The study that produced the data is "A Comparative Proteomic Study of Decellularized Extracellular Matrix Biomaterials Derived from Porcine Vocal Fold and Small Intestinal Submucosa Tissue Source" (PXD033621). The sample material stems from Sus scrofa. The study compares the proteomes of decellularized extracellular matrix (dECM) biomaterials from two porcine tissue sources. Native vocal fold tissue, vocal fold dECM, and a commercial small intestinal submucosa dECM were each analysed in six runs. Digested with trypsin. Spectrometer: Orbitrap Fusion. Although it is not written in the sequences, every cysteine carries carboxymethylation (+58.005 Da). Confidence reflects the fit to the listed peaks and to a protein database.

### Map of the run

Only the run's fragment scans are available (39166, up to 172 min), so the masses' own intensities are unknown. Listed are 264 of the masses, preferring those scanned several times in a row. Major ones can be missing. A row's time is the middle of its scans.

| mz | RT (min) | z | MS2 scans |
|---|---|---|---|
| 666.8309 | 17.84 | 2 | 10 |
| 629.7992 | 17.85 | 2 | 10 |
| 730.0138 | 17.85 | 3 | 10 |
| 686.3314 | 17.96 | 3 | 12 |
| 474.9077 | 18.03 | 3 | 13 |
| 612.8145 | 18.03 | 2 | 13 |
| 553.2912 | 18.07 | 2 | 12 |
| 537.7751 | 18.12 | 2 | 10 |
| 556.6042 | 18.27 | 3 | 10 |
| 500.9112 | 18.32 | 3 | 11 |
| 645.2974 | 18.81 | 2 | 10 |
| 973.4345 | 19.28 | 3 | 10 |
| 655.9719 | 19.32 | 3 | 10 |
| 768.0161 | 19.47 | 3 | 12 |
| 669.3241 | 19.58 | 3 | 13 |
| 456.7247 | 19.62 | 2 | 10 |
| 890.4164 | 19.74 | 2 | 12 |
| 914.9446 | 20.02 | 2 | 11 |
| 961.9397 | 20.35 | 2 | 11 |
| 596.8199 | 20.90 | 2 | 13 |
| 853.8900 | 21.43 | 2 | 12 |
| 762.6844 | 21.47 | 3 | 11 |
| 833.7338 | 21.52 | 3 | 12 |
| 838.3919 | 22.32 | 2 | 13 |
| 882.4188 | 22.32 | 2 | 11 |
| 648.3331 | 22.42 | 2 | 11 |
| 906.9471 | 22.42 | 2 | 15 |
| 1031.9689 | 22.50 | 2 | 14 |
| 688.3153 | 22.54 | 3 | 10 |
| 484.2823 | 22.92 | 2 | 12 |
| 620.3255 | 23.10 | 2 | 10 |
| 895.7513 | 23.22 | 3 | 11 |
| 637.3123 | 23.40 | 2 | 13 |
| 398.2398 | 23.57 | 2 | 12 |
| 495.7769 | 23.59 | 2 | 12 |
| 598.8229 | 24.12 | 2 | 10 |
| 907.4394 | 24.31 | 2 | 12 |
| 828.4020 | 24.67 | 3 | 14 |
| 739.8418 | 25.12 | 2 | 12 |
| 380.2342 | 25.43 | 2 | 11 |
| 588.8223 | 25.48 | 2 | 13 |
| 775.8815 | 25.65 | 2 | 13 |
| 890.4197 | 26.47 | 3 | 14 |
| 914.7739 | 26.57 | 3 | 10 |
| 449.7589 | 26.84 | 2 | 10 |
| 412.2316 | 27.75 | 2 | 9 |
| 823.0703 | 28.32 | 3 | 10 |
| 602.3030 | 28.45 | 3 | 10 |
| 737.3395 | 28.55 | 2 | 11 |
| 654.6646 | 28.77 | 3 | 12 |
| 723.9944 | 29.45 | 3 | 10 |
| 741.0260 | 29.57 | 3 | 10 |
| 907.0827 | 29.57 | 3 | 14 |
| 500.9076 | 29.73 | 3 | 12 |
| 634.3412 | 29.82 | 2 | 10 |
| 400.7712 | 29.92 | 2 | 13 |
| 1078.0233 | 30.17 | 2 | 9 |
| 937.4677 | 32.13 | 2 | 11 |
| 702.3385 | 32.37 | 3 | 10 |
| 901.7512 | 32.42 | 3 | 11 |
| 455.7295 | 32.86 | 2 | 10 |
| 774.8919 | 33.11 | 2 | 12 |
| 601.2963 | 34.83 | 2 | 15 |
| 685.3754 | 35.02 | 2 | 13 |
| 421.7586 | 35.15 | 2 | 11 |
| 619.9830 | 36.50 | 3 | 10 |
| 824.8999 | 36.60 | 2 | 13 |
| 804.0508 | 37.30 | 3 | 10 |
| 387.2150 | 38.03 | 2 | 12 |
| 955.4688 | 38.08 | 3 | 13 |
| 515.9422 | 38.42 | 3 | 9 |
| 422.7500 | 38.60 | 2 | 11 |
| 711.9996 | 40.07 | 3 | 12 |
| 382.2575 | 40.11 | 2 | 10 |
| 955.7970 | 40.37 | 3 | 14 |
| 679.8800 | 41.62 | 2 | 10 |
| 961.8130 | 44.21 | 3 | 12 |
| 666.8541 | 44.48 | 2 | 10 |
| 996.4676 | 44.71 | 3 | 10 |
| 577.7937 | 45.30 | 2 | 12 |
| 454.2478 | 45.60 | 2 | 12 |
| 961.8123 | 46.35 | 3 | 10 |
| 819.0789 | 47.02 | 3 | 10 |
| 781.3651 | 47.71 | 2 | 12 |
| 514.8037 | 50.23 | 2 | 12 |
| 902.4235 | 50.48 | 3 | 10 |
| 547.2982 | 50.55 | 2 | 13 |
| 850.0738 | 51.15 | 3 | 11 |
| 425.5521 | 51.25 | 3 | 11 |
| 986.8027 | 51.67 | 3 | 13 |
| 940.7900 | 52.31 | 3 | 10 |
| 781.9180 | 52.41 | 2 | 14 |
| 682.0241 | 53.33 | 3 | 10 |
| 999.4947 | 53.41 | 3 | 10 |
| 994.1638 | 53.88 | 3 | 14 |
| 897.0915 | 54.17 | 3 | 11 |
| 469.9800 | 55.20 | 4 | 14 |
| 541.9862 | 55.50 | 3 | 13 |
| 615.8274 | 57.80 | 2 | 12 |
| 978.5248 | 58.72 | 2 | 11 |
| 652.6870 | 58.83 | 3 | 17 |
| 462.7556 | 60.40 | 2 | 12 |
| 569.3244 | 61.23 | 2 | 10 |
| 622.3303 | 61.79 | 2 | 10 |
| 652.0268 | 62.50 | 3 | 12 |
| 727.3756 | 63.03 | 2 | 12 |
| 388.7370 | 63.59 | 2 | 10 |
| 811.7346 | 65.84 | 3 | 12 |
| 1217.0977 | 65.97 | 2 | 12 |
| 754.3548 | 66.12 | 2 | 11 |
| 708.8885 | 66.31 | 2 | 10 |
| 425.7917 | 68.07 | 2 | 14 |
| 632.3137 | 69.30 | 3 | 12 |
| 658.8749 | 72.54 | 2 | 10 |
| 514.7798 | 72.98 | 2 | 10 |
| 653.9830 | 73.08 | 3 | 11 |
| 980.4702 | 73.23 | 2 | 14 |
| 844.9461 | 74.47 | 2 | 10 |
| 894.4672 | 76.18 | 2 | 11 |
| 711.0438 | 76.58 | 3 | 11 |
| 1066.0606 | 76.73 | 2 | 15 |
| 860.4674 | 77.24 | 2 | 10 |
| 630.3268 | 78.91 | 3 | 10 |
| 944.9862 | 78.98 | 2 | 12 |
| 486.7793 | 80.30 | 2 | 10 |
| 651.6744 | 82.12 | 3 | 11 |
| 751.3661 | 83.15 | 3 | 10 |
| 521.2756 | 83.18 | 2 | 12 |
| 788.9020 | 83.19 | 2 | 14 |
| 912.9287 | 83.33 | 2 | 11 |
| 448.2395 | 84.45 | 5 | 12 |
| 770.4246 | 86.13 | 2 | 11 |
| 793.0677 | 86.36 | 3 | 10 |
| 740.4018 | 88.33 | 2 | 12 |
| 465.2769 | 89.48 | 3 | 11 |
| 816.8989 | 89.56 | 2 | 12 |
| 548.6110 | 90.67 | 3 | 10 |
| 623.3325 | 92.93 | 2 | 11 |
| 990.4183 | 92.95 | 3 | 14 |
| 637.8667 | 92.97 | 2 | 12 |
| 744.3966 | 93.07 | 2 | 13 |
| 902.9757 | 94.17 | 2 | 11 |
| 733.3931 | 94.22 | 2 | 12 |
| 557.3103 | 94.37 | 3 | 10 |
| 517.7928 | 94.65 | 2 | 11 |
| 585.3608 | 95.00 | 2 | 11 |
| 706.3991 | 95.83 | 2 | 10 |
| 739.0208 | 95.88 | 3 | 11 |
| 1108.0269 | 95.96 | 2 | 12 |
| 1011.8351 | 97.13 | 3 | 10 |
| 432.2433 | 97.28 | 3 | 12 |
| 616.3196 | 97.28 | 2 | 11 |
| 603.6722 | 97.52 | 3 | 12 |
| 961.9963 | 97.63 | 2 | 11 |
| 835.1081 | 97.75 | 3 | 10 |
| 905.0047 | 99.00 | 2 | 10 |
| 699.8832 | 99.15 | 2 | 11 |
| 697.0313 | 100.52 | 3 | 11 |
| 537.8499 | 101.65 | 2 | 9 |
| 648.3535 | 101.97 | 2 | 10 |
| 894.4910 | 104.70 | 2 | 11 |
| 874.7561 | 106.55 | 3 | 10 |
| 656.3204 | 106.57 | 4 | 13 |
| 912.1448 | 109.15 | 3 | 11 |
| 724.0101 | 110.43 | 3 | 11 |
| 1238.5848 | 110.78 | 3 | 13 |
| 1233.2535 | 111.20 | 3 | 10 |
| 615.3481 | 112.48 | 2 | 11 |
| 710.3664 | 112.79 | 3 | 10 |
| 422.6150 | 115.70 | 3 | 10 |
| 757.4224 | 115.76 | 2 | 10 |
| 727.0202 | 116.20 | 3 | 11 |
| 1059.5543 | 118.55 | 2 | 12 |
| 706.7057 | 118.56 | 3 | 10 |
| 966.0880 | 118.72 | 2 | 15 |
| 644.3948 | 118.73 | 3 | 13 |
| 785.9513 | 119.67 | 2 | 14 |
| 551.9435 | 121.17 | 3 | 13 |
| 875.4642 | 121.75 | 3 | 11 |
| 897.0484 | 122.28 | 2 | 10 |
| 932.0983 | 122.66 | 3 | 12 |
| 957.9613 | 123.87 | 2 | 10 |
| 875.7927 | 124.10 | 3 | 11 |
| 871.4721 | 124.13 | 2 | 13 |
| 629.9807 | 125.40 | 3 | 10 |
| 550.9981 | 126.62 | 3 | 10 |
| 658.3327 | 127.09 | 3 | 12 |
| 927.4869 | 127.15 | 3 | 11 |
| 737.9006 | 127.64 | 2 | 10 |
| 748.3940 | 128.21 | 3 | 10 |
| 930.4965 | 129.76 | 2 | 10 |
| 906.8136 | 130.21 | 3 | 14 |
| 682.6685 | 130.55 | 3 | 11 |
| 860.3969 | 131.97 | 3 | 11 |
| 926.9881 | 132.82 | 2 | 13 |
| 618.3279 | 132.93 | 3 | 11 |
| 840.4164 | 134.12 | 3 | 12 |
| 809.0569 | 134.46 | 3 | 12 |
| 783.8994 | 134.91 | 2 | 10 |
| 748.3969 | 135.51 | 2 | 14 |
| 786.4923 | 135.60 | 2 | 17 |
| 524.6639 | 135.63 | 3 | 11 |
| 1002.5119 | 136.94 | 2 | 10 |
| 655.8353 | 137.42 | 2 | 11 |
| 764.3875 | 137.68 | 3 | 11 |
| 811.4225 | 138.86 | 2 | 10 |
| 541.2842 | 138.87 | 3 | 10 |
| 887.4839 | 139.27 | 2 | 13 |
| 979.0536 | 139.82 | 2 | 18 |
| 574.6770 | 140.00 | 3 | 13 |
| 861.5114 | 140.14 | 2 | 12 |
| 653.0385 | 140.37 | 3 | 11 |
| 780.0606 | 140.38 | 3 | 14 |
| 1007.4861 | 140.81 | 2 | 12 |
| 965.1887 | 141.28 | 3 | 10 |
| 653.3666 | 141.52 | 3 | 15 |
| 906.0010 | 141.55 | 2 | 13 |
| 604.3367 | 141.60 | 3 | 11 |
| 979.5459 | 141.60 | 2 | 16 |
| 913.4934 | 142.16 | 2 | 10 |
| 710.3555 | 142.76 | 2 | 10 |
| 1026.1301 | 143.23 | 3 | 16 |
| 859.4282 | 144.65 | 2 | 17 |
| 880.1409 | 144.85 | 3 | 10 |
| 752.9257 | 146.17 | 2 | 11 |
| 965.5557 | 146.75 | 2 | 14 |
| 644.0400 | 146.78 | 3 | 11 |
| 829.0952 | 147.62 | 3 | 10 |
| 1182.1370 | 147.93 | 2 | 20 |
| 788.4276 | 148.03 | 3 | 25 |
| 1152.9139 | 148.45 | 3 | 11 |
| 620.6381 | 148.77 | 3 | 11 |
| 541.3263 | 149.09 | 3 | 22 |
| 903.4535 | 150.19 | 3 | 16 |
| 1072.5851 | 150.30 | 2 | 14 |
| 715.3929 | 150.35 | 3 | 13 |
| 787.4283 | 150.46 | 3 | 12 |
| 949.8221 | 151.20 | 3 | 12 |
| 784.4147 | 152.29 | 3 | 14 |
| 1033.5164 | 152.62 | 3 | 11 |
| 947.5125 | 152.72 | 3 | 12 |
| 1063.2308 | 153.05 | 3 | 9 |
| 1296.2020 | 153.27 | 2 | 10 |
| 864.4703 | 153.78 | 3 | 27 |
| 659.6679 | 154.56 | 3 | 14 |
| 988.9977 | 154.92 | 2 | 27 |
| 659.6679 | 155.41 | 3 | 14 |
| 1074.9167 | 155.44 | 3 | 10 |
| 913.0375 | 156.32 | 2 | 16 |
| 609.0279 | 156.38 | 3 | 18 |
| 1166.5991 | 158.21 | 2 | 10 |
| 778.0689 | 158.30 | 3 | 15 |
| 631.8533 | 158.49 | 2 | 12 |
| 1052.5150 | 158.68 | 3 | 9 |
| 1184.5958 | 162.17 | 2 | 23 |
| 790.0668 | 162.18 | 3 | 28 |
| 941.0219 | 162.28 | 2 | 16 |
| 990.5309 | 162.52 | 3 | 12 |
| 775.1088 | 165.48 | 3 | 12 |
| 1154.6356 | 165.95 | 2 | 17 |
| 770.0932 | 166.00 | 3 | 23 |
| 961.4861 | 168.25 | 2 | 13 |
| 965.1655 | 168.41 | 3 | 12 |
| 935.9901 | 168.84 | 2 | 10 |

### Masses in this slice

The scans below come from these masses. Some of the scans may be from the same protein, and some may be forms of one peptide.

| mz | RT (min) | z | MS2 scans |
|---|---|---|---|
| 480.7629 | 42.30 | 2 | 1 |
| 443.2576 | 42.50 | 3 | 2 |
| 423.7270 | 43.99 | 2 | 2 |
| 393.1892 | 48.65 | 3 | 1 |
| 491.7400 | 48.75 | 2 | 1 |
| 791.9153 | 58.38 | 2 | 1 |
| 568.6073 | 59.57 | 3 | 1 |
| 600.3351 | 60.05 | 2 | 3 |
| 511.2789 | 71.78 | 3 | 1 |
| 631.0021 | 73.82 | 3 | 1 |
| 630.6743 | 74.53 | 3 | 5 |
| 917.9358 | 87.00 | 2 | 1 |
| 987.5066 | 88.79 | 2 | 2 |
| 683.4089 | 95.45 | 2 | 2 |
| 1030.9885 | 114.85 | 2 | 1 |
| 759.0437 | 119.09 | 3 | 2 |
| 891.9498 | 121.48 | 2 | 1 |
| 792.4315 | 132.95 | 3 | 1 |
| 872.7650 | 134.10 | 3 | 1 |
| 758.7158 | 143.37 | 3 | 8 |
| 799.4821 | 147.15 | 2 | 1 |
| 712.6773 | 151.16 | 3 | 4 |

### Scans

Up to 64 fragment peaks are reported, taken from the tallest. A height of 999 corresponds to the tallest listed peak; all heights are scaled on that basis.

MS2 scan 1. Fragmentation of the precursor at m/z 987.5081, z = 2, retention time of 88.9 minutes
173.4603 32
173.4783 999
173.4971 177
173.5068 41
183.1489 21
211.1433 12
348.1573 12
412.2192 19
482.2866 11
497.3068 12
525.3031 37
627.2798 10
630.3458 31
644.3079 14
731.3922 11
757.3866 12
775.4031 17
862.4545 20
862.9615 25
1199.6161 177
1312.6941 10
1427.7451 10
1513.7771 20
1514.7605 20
Best candidate: SYPISNIPEELTPVATDK, probability 90%
Peak identities:
1199.6161 → y11
630.3458 → y6
862.9615 → y16^2+i
1513.7771 → y14
862.4545 → y16^2
775.4031 → b7
644.3079 → b6-18
757.3866 → y14^2
348.1573 → b3
731.3922 → y7
1312.6941 → y12

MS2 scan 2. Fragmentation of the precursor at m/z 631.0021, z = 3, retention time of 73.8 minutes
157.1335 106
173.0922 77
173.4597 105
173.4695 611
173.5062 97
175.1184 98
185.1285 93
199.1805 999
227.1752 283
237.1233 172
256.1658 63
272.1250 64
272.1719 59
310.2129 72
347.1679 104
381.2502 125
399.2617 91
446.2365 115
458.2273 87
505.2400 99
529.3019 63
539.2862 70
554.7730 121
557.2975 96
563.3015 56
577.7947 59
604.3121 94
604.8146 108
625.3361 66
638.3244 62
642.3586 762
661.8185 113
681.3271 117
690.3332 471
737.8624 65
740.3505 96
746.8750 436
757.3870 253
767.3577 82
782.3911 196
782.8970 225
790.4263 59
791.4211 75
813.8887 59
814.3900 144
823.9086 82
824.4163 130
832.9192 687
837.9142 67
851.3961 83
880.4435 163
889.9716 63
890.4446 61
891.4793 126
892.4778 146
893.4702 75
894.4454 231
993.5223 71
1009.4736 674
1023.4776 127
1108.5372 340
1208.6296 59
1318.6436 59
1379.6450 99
Best candidate: LITAIGDVVN(+0.98)HDPVVGDR, probability 99%
Peak identities:
199.1805 → a2
642.3586 → y6
832.9192 → y16^2
1009.4736 → y9
690.3332 → y13^2
746.8750 → y14^2
1108.5372 → y10
227.1752 → b2
757.3870 → y7
894.4454 → y8
782.8970 → y15^2+i
782.3911 → y15^2
824.4163 → y16-18^2+i
381.2502 → b4-18
554.7730 → y10^2
681.3271 → y13-18^2
446.2365 → y4
661.8185 → y12^2
604.8146 → y11^2+i
157.1335 → int AI-28
347.1679 → y3
1379.6450 → y13
505.2400 → y9^2
175.1184 → y1
740.3505 → y7-17
604.3121 → y11^2
185.1285 → int AI
399.2617 → b4
823.9086 → y16-18^2
173.0922 → int TA
310.2129 → b3-18
737.8624 → y14-18^2
272.1250 → int GDV
256.1658 → int VVG

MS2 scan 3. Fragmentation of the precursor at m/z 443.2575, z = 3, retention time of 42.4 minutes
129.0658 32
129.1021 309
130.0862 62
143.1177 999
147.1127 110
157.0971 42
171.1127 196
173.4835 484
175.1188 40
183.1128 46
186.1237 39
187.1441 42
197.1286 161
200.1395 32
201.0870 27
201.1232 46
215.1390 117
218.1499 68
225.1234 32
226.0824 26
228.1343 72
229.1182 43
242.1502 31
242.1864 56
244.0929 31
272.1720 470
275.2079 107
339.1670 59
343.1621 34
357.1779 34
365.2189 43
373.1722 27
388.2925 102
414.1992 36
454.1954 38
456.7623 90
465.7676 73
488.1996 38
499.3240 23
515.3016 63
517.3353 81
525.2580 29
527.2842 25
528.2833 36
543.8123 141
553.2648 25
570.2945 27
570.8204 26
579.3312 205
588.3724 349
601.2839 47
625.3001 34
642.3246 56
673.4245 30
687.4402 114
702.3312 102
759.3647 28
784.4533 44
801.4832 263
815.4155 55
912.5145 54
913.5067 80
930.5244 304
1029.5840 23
Best candidate: GLAGVENVAELKK, probability 99%
Peak identities:
143.1177 → a2
588.3724 → y5
129.1021 → y1-18
930.5244 → y8
801.4832 → y7
579.3312 → y11^2
171.1127 → b2
543.8123 → y10^2
687.4402 → y6
147.1127 → y1
275.2079 → y2
388.2925 → y3
456.7623 → y8-18^2
517.3353 → y4
913.5067 → y8-17
465.7676 → y8^2
228.1343 → int AGV
515.3016 → y9^2
130.0862 → y1-17
242.1864 → int LK
912.5145 → y8-18
201.1232 → int VE-28
784.4533 → y7-17
229.1182 → int VE
157.0971 → int GV
414.1992 → int ENVA
343.1621 → int VEN
357.1779 → int AGVE
129.0658 → int AG
244.0929 → int EN
242.1502 → b3
201.0870 → int AE
226.0824 → int EN-18
570.8204 → y11-17^2
527.2842 → b6
499.3240 → y4-18

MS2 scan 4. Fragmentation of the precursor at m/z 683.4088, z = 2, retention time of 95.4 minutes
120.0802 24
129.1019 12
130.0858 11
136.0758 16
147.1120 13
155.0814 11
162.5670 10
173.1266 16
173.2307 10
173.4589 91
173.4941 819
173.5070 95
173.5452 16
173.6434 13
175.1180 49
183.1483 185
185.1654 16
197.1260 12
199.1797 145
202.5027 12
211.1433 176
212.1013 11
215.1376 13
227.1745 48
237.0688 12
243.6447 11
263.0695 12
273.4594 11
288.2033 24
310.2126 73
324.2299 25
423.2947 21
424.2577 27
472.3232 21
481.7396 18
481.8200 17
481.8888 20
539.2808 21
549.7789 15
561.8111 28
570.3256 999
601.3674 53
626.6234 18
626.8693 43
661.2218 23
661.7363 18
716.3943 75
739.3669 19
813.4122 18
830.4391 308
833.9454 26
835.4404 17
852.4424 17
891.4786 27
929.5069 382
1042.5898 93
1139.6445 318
Best candidate: LLPLVNDEALIR, probability 99%
Peak identities:
570.3256 → y10^2
929.5069 → y8
1139.6445 → y10
830.4391 → y7
183.1483 → int LP-28
211.1433 → int LP
199.1797 → a2
1042.5898 → y9
716.3943 → y6
310.2126 → int PLV
601.3674 → y5
175.1180 → y1
227.1745 → b2
626.8693 → y11^2
561.8111 → y10-17^2
424.2577 → int PLVN
324.2299 → b3
288.2033 → y2
423.2947 → int LPLV
472.3232 → y4
539.2808 → int PLVND
813.4122 → y7-17

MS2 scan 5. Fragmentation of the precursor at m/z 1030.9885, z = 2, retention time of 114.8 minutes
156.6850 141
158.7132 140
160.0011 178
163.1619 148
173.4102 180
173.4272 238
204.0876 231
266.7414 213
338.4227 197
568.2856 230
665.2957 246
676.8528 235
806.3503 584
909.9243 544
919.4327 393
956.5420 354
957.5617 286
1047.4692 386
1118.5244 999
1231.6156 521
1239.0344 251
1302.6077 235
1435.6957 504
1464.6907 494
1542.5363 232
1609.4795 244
Best candidate: EIGPNDGFLAQLCQLNDR, probability 90%
Peak identities:
1118.5244 → y9
806.3503 → y6
909.9243 → y16^2
1231.6156 → y10
1435.6957 → y12
919.4327 → y7
1047.4692 → y8
665.2957 → b7-18

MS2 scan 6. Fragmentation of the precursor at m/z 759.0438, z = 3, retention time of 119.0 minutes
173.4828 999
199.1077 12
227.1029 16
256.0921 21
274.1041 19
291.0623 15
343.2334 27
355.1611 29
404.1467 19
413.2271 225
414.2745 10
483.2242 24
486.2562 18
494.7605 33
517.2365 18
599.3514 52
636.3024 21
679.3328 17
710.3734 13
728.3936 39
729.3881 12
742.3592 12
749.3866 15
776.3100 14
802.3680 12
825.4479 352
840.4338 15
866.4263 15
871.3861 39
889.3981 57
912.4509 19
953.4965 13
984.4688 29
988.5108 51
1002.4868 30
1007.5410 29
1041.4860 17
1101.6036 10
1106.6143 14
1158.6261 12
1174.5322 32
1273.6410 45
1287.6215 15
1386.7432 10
Best candidate: DGTVLCELIN(+0.98)GLYPEGQAPVK, probability 99%
Peak identities:
825.4479 → y8
413.2271 → y8^2
889.3981 → b8
599.3514 → y6
988.5108 → y9
1273.6410 → y12
871.3861 → b8-18
728.3936 → y7
494.7605 → y9^2
1174.5322 → b11
1002.4868 → b9
355.1611 → b4-18
984.4688 → b9-18
343.2334 → y3
483.2242 → int PEGQA
256.0921 → b3-18
274.1041 → b3
404.1467 → int LCE
486.2562 → b5
517.2365 → int LCEL
227.1029 → int PE
1287.6215 → b12
776.3100 → b7
710.3734 → y7-18
1158.6261 → y11
199.1077 → int PE-28
1101.6036 → y10
1386.7432 → y13
414.2745 → y4

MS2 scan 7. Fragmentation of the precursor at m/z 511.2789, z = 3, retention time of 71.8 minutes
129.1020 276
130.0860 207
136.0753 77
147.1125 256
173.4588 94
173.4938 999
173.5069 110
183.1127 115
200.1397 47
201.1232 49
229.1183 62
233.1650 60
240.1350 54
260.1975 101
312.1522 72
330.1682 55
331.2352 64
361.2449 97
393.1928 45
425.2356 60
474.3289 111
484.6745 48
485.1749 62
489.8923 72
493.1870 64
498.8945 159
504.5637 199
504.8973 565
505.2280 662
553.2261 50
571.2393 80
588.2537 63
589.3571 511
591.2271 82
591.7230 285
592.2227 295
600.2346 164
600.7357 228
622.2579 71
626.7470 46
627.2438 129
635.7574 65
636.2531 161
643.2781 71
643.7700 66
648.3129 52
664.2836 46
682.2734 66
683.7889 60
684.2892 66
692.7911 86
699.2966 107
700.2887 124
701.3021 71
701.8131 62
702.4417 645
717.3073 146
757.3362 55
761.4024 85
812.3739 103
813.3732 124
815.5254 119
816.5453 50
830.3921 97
Best candidate: QKSEDELLDLTLK, probability 99%
Peak identities:
702.4417 → y6
589.3571 → y5
129.1020 → y1-18
147.1125 → y1
130.0860 → y1-17
717.3073 → b6
815.5254 → y7
474.3289 → y4
699.2966 → b6-18
812.3739 → b7-18
260.1975 → y2
361.2449 → y3
830.3921 → b7
571.2393 → b5-17
330.1682 → int DLT
240.1350 → b2-17

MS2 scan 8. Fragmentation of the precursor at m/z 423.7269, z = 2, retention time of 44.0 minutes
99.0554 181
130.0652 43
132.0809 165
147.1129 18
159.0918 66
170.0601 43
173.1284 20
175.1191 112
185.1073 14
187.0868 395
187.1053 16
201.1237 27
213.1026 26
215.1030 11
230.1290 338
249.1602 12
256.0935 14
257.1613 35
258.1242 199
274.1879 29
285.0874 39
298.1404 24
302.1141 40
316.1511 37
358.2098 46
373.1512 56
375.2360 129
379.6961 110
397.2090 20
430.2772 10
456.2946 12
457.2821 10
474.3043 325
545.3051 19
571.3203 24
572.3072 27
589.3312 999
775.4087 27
Best candidate: AWDVTVR, probability 99%
Peak identities:
589.3312 → y5
230.1290 → a2
474.3043 → y4
258.1242 → b2
375.2360 → y3
175.1191 → y1
379.6961 → y6-17^2
159.0918 → W immonium
373.1512 → b3
358.2098 → y3-17
302.1141 → int WD
316.1511 → int DVT
257.1613 → y2-17
274.1879 → y2
201.1237 → int VT
572.3072 → y5-17
775.4087 → y6
571.3203 → y5-18
298.1404 → int DVT-18
173.1284 → int VT-28
456.2946 → y4-18
215.1030 → int DV
457.2821 → y4-17

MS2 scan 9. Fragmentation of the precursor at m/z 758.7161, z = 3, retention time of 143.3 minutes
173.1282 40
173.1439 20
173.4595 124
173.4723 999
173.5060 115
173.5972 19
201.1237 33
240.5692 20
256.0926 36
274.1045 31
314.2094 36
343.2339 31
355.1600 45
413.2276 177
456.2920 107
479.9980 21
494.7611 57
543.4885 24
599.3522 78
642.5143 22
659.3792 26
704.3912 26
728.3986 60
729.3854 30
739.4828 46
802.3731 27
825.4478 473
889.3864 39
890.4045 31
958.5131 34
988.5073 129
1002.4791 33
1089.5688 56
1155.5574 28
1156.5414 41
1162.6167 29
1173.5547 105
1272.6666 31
Compared with scan 6, this peptide measures about 0.98 Da lighter. The peaks in common include that scan's b9, y3, y6, y7, y8, y8^2, y9 and y9^2. Shifted by that mass: that scan's b11 to 1173.5547, y12 to 1272.6666.
Best candidate: DGTVLCELINGLYPEGQAPVK, probability 90%
Peak identities:
825.4478 → y8
413.2276 → y8^2
988.5073 → y9
1173.5547 → b11
599.3522 → y6
728.3986 → y7
494.7611 → y9^2
355.1600 → b4-18
1156.5414 → b11-17
173.1282 → int TV-28
889.3864 → b8
256.0926 → b3-18
314.2094 → int TVL
1002.4791 → b9
201.1237 → int TV
274.1045 → b3
1272.6666 → y12
343.2339 → y3
1155.5574 → b11-18

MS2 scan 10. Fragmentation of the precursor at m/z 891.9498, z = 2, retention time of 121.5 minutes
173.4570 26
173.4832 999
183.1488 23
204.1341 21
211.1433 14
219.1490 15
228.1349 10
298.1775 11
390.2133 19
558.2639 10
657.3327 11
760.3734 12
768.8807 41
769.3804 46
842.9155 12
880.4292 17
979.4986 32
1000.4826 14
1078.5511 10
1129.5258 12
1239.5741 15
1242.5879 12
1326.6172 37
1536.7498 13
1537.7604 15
Best candidate: VFPLSCVVQQYAWGK, probability 99%
Peak identities:
769.3804 → y13^2+i
768.8807 → y13^2
1326.6172 → y11
979.4986 → y8
204.1341 → y2
390.2133 → y3
880.4292 → y7
219.1490 → a2
1537.7604 → y13+i
1239.5741 → y10
1536.7498 → y13

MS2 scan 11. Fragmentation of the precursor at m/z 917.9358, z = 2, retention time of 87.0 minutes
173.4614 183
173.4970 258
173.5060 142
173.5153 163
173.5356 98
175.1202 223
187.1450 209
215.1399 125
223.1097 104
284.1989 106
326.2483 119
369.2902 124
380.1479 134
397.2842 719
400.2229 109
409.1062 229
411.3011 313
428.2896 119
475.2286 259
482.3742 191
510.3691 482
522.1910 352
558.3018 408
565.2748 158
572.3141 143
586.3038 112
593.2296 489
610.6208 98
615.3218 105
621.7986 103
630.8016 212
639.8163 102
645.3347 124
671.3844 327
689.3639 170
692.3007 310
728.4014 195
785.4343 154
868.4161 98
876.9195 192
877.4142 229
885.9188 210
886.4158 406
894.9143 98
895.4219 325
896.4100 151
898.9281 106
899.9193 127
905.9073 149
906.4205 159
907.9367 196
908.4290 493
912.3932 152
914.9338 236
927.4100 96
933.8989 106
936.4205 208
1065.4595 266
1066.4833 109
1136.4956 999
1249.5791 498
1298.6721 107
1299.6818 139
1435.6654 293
Best candidate: TLGQWIAENQECLGSK, probability 90%
Peak identities:
1136.4956 → y10
1249.5791 → y11
1435.6654 → y12
1065.4595 → y9
187.1450 → a2
936.4205 → y8
565.2748 → y5
215.1399 → b2
586.3038 → b5
400.2229 → b4

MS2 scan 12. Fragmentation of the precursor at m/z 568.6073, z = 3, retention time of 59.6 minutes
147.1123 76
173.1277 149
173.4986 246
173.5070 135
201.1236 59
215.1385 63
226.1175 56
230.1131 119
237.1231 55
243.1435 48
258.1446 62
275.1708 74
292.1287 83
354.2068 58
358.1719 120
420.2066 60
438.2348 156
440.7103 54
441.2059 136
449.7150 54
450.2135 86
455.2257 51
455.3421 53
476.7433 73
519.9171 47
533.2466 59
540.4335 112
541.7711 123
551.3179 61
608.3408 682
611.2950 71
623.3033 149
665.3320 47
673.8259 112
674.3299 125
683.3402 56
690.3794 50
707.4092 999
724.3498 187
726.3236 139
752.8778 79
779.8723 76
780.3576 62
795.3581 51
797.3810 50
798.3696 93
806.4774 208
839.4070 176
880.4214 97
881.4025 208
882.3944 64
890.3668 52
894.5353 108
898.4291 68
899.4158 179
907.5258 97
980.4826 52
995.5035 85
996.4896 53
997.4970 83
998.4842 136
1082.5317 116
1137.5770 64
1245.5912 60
Best candidate: AGQTTYSGVIDCFRK, probability 99%
Peak identities:
724.3498 → y12^2
839.4070 → y6
623.3033 → y10^2
726.3236 → y5
441.2059 → b5-18
674.3299 → y11^2+i
541.7711 → y9^2
358.1719 → b4
1082.5317 → y9
673.8259 → y11^2
995.5035 → y8
147.1123 → y1
779.8723 → y13-17^2
611.2950 → y4
420.2066 → y6^2
1245.5912 → y10
533.2466 → y9-17^2
Likely interfering peptide: NKDPLNDTVVGLYQK, 3+, precursor 568.64. Ions: b2 243.1435, y2 275.1708, y3 438.2348, b4 455.2257, y4 551.3179, y5 608.3408, y6 707.4092, b7 797.3810, y7 806.4774, b8 898.4291, y8 907.5258, b9 997.4970

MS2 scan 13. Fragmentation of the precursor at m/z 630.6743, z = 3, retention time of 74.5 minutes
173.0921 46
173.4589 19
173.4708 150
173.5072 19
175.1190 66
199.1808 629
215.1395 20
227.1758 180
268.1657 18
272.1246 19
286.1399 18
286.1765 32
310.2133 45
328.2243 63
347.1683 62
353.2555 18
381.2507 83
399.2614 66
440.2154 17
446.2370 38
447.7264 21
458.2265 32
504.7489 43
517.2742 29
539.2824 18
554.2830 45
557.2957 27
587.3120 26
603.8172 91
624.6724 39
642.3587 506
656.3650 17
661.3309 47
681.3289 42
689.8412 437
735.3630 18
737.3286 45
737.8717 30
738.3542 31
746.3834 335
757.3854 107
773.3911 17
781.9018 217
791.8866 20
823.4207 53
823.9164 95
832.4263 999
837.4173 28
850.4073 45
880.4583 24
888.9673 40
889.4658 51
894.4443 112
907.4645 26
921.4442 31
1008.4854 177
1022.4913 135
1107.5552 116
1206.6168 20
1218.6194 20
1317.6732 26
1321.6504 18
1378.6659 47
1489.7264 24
Against scan 2, the neutral mass is about 0.98 Da lighter. The peaks in common include scan 2's b2, b4, y1, y3, y4, y6, y7 and y8. Shifted by that mass, divided by the ion's charge: scan 2's y9 to 1008.4854, y9^2 to 504.7489, y10 to 1107.5552, y10^2 to 554.2830, y11^2 to 603.8172.
Best candidate: LITAIGDVVNHDPVVGDR, probability 99%
Peak identities:
832.4263 → y16^2
199.1808 → a2
642.3587 → y6
689.8412 → y13^2
746.3834 → y14^2
781.9018 → y15^2
227.1758 → b2
1008.4854 → y9
1107.5552 → y10
894.4443 → y8
757.3854 → y7
823.9164 → y16-17^2
603.8172 → y11^2
381.2507 → b4-18
399.2614 → b4
175.1190 → y1
328.2243 → b3
347.1683 → y3
823.4207 → y16-18^2
889.4658 → y17^2+i
661.3309 → y12^2
1378.6659 → y13
173.0921 → int TA
310.2133 → b3-18
554.2830 → y10^2
504.7489 → y9^2
681.3289 → y13-17^2
888.9673 → y17^2
624.6724 → precursor-18^3
446.2370 → y4
286.1765 → int ITA
737.8717 → y14-17^2
880.4583 → y17-17^2
447.7264 → y8^2
215.1395 → int IT
1206.6168 → y11
272.1246 → int GDV
1321.6504 → y12
268.1657 → int ITA-18
286.1399 → int IGD
773.3911 → y15-17^2

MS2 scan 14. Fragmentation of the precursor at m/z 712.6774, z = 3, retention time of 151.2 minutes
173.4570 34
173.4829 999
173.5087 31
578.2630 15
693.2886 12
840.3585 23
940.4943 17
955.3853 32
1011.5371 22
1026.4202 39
Best candidate: ILLDQVEEAVADFDECIR, probability 90%
Peak identities:
1026.4202 → y8
955.3853 → y7
840.3585 → y6
1011.5371 → b9
940.4943 → b8
578.2630 → y4
693.2886 → y5

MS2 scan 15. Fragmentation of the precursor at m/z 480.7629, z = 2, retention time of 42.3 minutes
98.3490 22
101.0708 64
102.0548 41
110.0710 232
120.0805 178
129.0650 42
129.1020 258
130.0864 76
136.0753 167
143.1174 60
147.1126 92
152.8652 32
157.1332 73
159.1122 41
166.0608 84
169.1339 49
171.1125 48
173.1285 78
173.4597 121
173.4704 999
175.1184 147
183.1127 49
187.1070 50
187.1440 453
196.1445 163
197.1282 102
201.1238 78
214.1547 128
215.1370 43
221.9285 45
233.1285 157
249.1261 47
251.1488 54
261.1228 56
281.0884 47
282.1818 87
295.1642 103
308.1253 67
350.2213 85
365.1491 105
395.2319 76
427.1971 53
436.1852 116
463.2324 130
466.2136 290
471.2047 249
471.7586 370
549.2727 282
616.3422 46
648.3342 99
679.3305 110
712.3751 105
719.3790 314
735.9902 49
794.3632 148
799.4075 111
Best candidate: QIAVLAGCK, probability 99%
Peak identities:
471.7586 → precursor-18^2
719.3790 → y7
549.2727 → y5
129.1020 → y1-18
214.1547 → a2
436.1852 → y4
365.1491 → y3
648.3342 → y6
147.1126 → y1
130.0864 → y1-17
395.2319 → b4-17
308.1253 → y2
101.0708 → a1

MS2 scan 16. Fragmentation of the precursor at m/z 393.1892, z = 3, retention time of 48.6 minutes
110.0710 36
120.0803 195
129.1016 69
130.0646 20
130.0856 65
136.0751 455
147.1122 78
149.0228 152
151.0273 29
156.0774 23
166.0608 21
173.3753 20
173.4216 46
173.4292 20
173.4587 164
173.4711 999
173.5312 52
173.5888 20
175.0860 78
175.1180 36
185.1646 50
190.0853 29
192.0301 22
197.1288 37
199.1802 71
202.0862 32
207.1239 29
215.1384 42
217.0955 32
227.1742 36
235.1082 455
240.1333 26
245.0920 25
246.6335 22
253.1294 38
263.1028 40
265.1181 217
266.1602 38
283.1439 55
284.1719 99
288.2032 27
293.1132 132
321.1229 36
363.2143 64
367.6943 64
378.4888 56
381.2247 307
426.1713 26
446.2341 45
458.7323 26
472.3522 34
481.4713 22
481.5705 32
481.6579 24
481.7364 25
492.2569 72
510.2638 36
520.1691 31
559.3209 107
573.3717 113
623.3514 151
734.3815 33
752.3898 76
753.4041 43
Best candidate: DFYELEPHK, probability 99%
Peak identities:
136.0751 → Y immonium
235.1082 → a2
381.2247 → y3
265.1181 → int YE-28
120.0803 → F immonium
623.3514 → y5
293.1132 → int YE
284.1719 → y2
147.1122 → y1
752.3898 → y6
492.2569 → y4-18
129.1016 → y1-18
130.0856 → y1-17
363.2143 → y3-18
367.6943 → y6-18^2
263.1028 → b2
266.1602 → y2-18
110.0710 → H immonium
510.2638 → y4
734.3815 → y6-18
426.1713 → b3
245.0920 → b2-18
246.6335 → y4-18^2

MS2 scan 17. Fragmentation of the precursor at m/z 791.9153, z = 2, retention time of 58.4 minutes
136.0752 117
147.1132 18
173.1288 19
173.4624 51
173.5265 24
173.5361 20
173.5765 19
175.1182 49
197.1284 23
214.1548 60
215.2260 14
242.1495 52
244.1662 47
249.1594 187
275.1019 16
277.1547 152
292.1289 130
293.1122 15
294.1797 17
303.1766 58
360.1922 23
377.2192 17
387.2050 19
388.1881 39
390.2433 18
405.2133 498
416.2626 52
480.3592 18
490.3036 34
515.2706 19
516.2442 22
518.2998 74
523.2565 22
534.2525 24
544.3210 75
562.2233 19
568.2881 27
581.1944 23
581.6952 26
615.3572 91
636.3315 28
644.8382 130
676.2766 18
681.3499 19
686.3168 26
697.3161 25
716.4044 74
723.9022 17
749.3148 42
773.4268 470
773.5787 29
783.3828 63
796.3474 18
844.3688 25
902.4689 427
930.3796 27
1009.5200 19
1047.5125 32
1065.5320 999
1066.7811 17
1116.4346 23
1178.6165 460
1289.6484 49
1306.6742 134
Best candidate: IYQIYEGTAQIQR, probability 99%
Peak identities:
1065.5320 → y9
405.2133 → b3
773.4268 → y7
1178.6165 → y10
902.4689 → y8
249.1594 → a2
277.1547 → b2
1306.6742 → y11
644.8382 → y11-18^2
292.1289 → int YQ
136.0752 → Y immonium
615.3572 → y5
544.3210 → y4
716.4044 → y6
518.2998 → b4
214.1548 → int QI-28
303.1766 → y2
416.2626 → y3
242.1495 → int QI
175.1182 → y1
1289.6484 → y11-17
388.1881 → b3-17
490.3036 → a4
1047.5125 → y9-18
534.2525 → int QIYE
387.2050 → b3-18
377.2192 → a3
275.1019 → int YE-18
293.1122 → int YE

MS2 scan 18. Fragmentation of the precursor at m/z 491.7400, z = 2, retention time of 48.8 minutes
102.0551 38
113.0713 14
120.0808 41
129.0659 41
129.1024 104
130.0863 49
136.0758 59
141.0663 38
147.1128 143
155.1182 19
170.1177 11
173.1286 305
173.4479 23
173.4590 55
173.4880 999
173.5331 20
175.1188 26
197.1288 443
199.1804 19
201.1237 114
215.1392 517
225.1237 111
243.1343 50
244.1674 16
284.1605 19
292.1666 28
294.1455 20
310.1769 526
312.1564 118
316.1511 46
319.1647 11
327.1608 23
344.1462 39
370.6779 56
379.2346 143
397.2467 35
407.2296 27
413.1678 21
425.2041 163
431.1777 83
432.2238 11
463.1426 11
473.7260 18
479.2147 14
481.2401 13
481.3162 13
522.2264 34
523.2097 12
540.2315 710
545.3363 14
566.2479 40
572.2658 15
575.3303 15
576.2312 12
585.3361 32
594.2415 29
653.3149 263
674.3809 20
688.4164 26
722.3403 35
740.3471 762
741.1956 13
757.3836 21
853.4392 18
Best candidate: ELSLDDYK, probability 99%
Peak identities:
740.3471 → y6
540.2315 → y4
310.1769 → y2
215.1392 → a2
173.1286 → int LS-28
653.3149 → y5
425.2041 → y3
147.1128 → y1
312.1564 → b3-18
201.1237 → int LS
225.1237 → b2-18
129.1024 → y1-18
431.1777 → int SLDD
136.0758 → Y immonium
370.6779 → y6^2
243.1343 → b2
130.0863 → y1-17
316.1511 → int SLD
344.1462 → int LDD
102.0551 → a1
722.3403 → y6-18
292.1666 → y2-18
327.1608 → y5^2
853.4392 → y7
523.2097 → y4-17

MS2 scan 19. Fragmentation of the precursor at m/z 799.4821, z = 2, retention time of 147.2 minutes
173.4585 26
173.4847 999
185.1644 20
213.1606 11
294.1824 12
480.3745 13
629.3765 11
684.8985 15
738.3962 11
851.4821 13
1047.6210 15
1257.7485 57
Best candidate: VLQPLEEAVVIIFK, probability 90%
Peak identities:
1257.7485 → y11
185.1644 → a2
684.8985 → y12-17^2
1047.6210 → y9
294.1824 → y2
629.3765 → y11^2
213.1606 → b2

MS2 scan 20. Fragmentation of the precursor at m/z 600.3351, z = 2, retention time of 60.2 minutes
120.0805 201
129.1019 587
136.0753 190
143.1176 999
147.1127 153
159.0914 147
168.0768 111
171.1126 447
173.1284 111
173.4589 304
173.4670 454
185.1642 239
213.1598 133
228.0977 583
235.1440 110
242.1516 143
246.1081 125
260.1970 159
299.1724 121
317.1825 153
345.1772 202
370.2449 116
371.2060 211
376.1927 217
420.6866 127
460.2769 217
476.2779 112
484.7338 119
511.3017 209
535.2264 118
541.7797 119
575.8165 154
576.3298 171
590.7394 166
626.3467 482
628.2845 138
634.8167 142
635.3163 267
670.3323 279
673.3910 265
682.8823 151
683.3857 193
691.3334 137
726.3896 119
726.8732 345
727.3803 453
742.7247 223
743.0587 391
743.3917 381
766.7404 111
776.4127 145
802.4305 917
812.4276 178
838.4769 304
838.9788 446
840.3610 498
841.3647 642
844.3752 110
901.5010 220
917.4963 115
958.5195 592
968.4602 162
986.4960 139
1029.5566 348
Relative to scan 3, the neutral mass is about 128.10 Da lighter. Shared peaks include scan 3's b2, b3 and y1. Shifted by that mass: that scan's y3 to 260.1970 (y2 here), y5 to 460.2769 (y4 here), y7 to 673.3910 (y6 here), y8 to 802.4305 (y7 here).
Best candidate: GLAGVENVAELK, probability 99%
Peak identities:
143.1176 → a2
802.4305 → y7
958.5195 → y9
129.1019 → y1-18
171.1126 → b2
1029.5566 → y10
673.3910 → y6
901.5010 → y8
460.2769 → y4
260.1970 → y2
147.1127 → y1
242.1516 → b3
299.1724 → b4

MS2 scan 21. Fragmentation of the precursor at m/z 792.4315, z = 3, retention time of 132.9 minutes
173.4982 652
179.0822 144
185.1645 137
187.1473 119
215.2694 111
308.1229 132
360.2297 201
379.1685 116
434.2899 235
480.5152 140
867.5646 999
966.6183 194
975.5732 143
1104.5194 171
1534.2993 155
Best candidate: VIFVQGGGCGQFSAVPLNLIGLK, probability 60%; alternatively another sequence or form, probability 40%
Peak identities:
867.5646 → y8
434.2899 → y8^2
360.2297 → b3
1104.5194 → b11
185.1645 → a2

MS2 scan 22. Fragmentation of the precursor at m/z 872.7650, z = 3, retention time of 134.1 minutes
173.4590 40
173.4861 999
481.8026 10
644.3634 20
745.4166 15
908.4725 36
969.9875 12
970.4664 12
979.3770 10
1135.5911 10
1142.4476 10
Best candidate: LIPEFSEDCLYLNIYTPADLTK, probability 60%; alternatively another sequence or form, probability 40%
Peak identities:
908.4725 → y8
644.3634 → y6
745.4166 → y7
1135.5911 → y10

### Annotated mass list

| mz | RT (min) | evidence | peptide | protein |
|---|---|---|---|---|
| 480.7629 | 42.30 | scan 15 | QIAVLAGCK | Liver carboxylesterase (Q29550) |
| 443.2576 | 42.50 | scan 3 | GLAGVENVAELKK | Alpha-1,4 glucan phosphorylase (A0A8D0SYG6) |
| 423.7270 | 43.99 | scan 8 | AWDVTVR | Alpha-1,4 glucan phosphorylase (A0A8D0SYG6) |
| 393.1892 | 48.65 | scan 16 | DFYELEPHK | Alpha-1,4 glucan phosphorylase (A0A8D0SYG6) |
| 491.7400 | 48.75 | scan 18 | ELSLDDYK | PRDX3 |
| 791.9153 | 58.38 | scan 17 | IYQIYEGTAQIQR | ACADM |
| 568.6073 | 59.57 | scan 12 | AGQTTYSGVIDCFRK | SLC25A12 |
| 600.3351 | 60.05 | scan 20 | GLAGVENVAELK | Alpha-1,4 glucan phosphorylase (A0A8D0SYG6) |
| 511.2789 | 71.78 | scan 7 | QKSEDELLDLTLK | Liver carboxylesterase (Q29550) |
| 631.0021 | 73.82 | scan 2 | LITAIGDVVN(+0.98)HDPVVGDR | Alpha-1,4 glucan phosphorylase (A0A8D0SYG6) |
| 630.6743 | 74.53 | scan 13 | LITAIGDVVNHDPVVGDR | Alpha-1,4 glucan phosphorylase (A0A8D0SYG6) |
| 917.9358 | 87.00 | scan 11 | TLGQWIAENQECLGSK | Mannose-6-phosphate isomerase (A0A8D0U8G3) |
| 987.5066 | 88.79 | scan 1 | SYPISNIPEELTPVATDK | a variant or close relative of Liver carboxylesterase (Q29550) |
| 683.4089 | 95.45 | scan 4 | LLPLVNDEALIR | a variant or close relative of Alpha-1,4 glucan phosphorylase (A0A8D0SYG6) |
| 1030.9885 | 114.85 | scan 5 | EIGPNDGFLAQLCQLNDR | DUSP3 |
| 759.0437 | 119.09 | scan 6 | DGTVLCELIN(+0.98)GLYPEGQAPVK | TAGLN2 |
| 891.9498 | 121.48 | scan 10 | VFPLSCVVQQYAWGK | Mannose-6-phosphate isomerase (A0A8D0U8G3) |
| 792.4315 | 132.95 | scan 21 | VIFVQGGGCGQFSAVPLNLIGLK (uncertain) | Phosphoserine aminotransferase (A0A480X8D9), if the peptide is right |
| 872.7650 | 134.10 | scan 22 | LIPEFSEDCLYLNIYTPADLTK (uncertain) | a variant or close relative of Liver carboxylesterase (Q29550), if the peptide is right |
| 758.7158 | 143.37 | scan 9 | DGTVLCELINGLYPEGQAPVK | TAGLN2 |
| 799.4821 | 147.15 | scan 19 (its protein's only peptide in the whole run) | VLQPLEEAVVIIFK | ALCAM (rests on one peptide) |
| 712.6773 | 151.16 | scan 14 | ILLDQVEEAVADFDECIR | TOMM70 |

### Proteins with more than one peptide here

- Scans 1, 7 and 15: 3 peptides of Liver carboxylesterase (Q29550) or of its close relatives. Scan 22 may belong here too.
- Scans 2, 3, 4, 8, 13, 16 and 20: 6 peptides of Alpha-1,4 glucan phosphorylase (A0A8D0SYG6) or of its close relatives.
- Scans 10 and 11: 2 peptides of Mannose-6-phosphate isomerase (A0A8D0U8G3). These scans cover residues 123-137 and 187-202 of its 540 residues.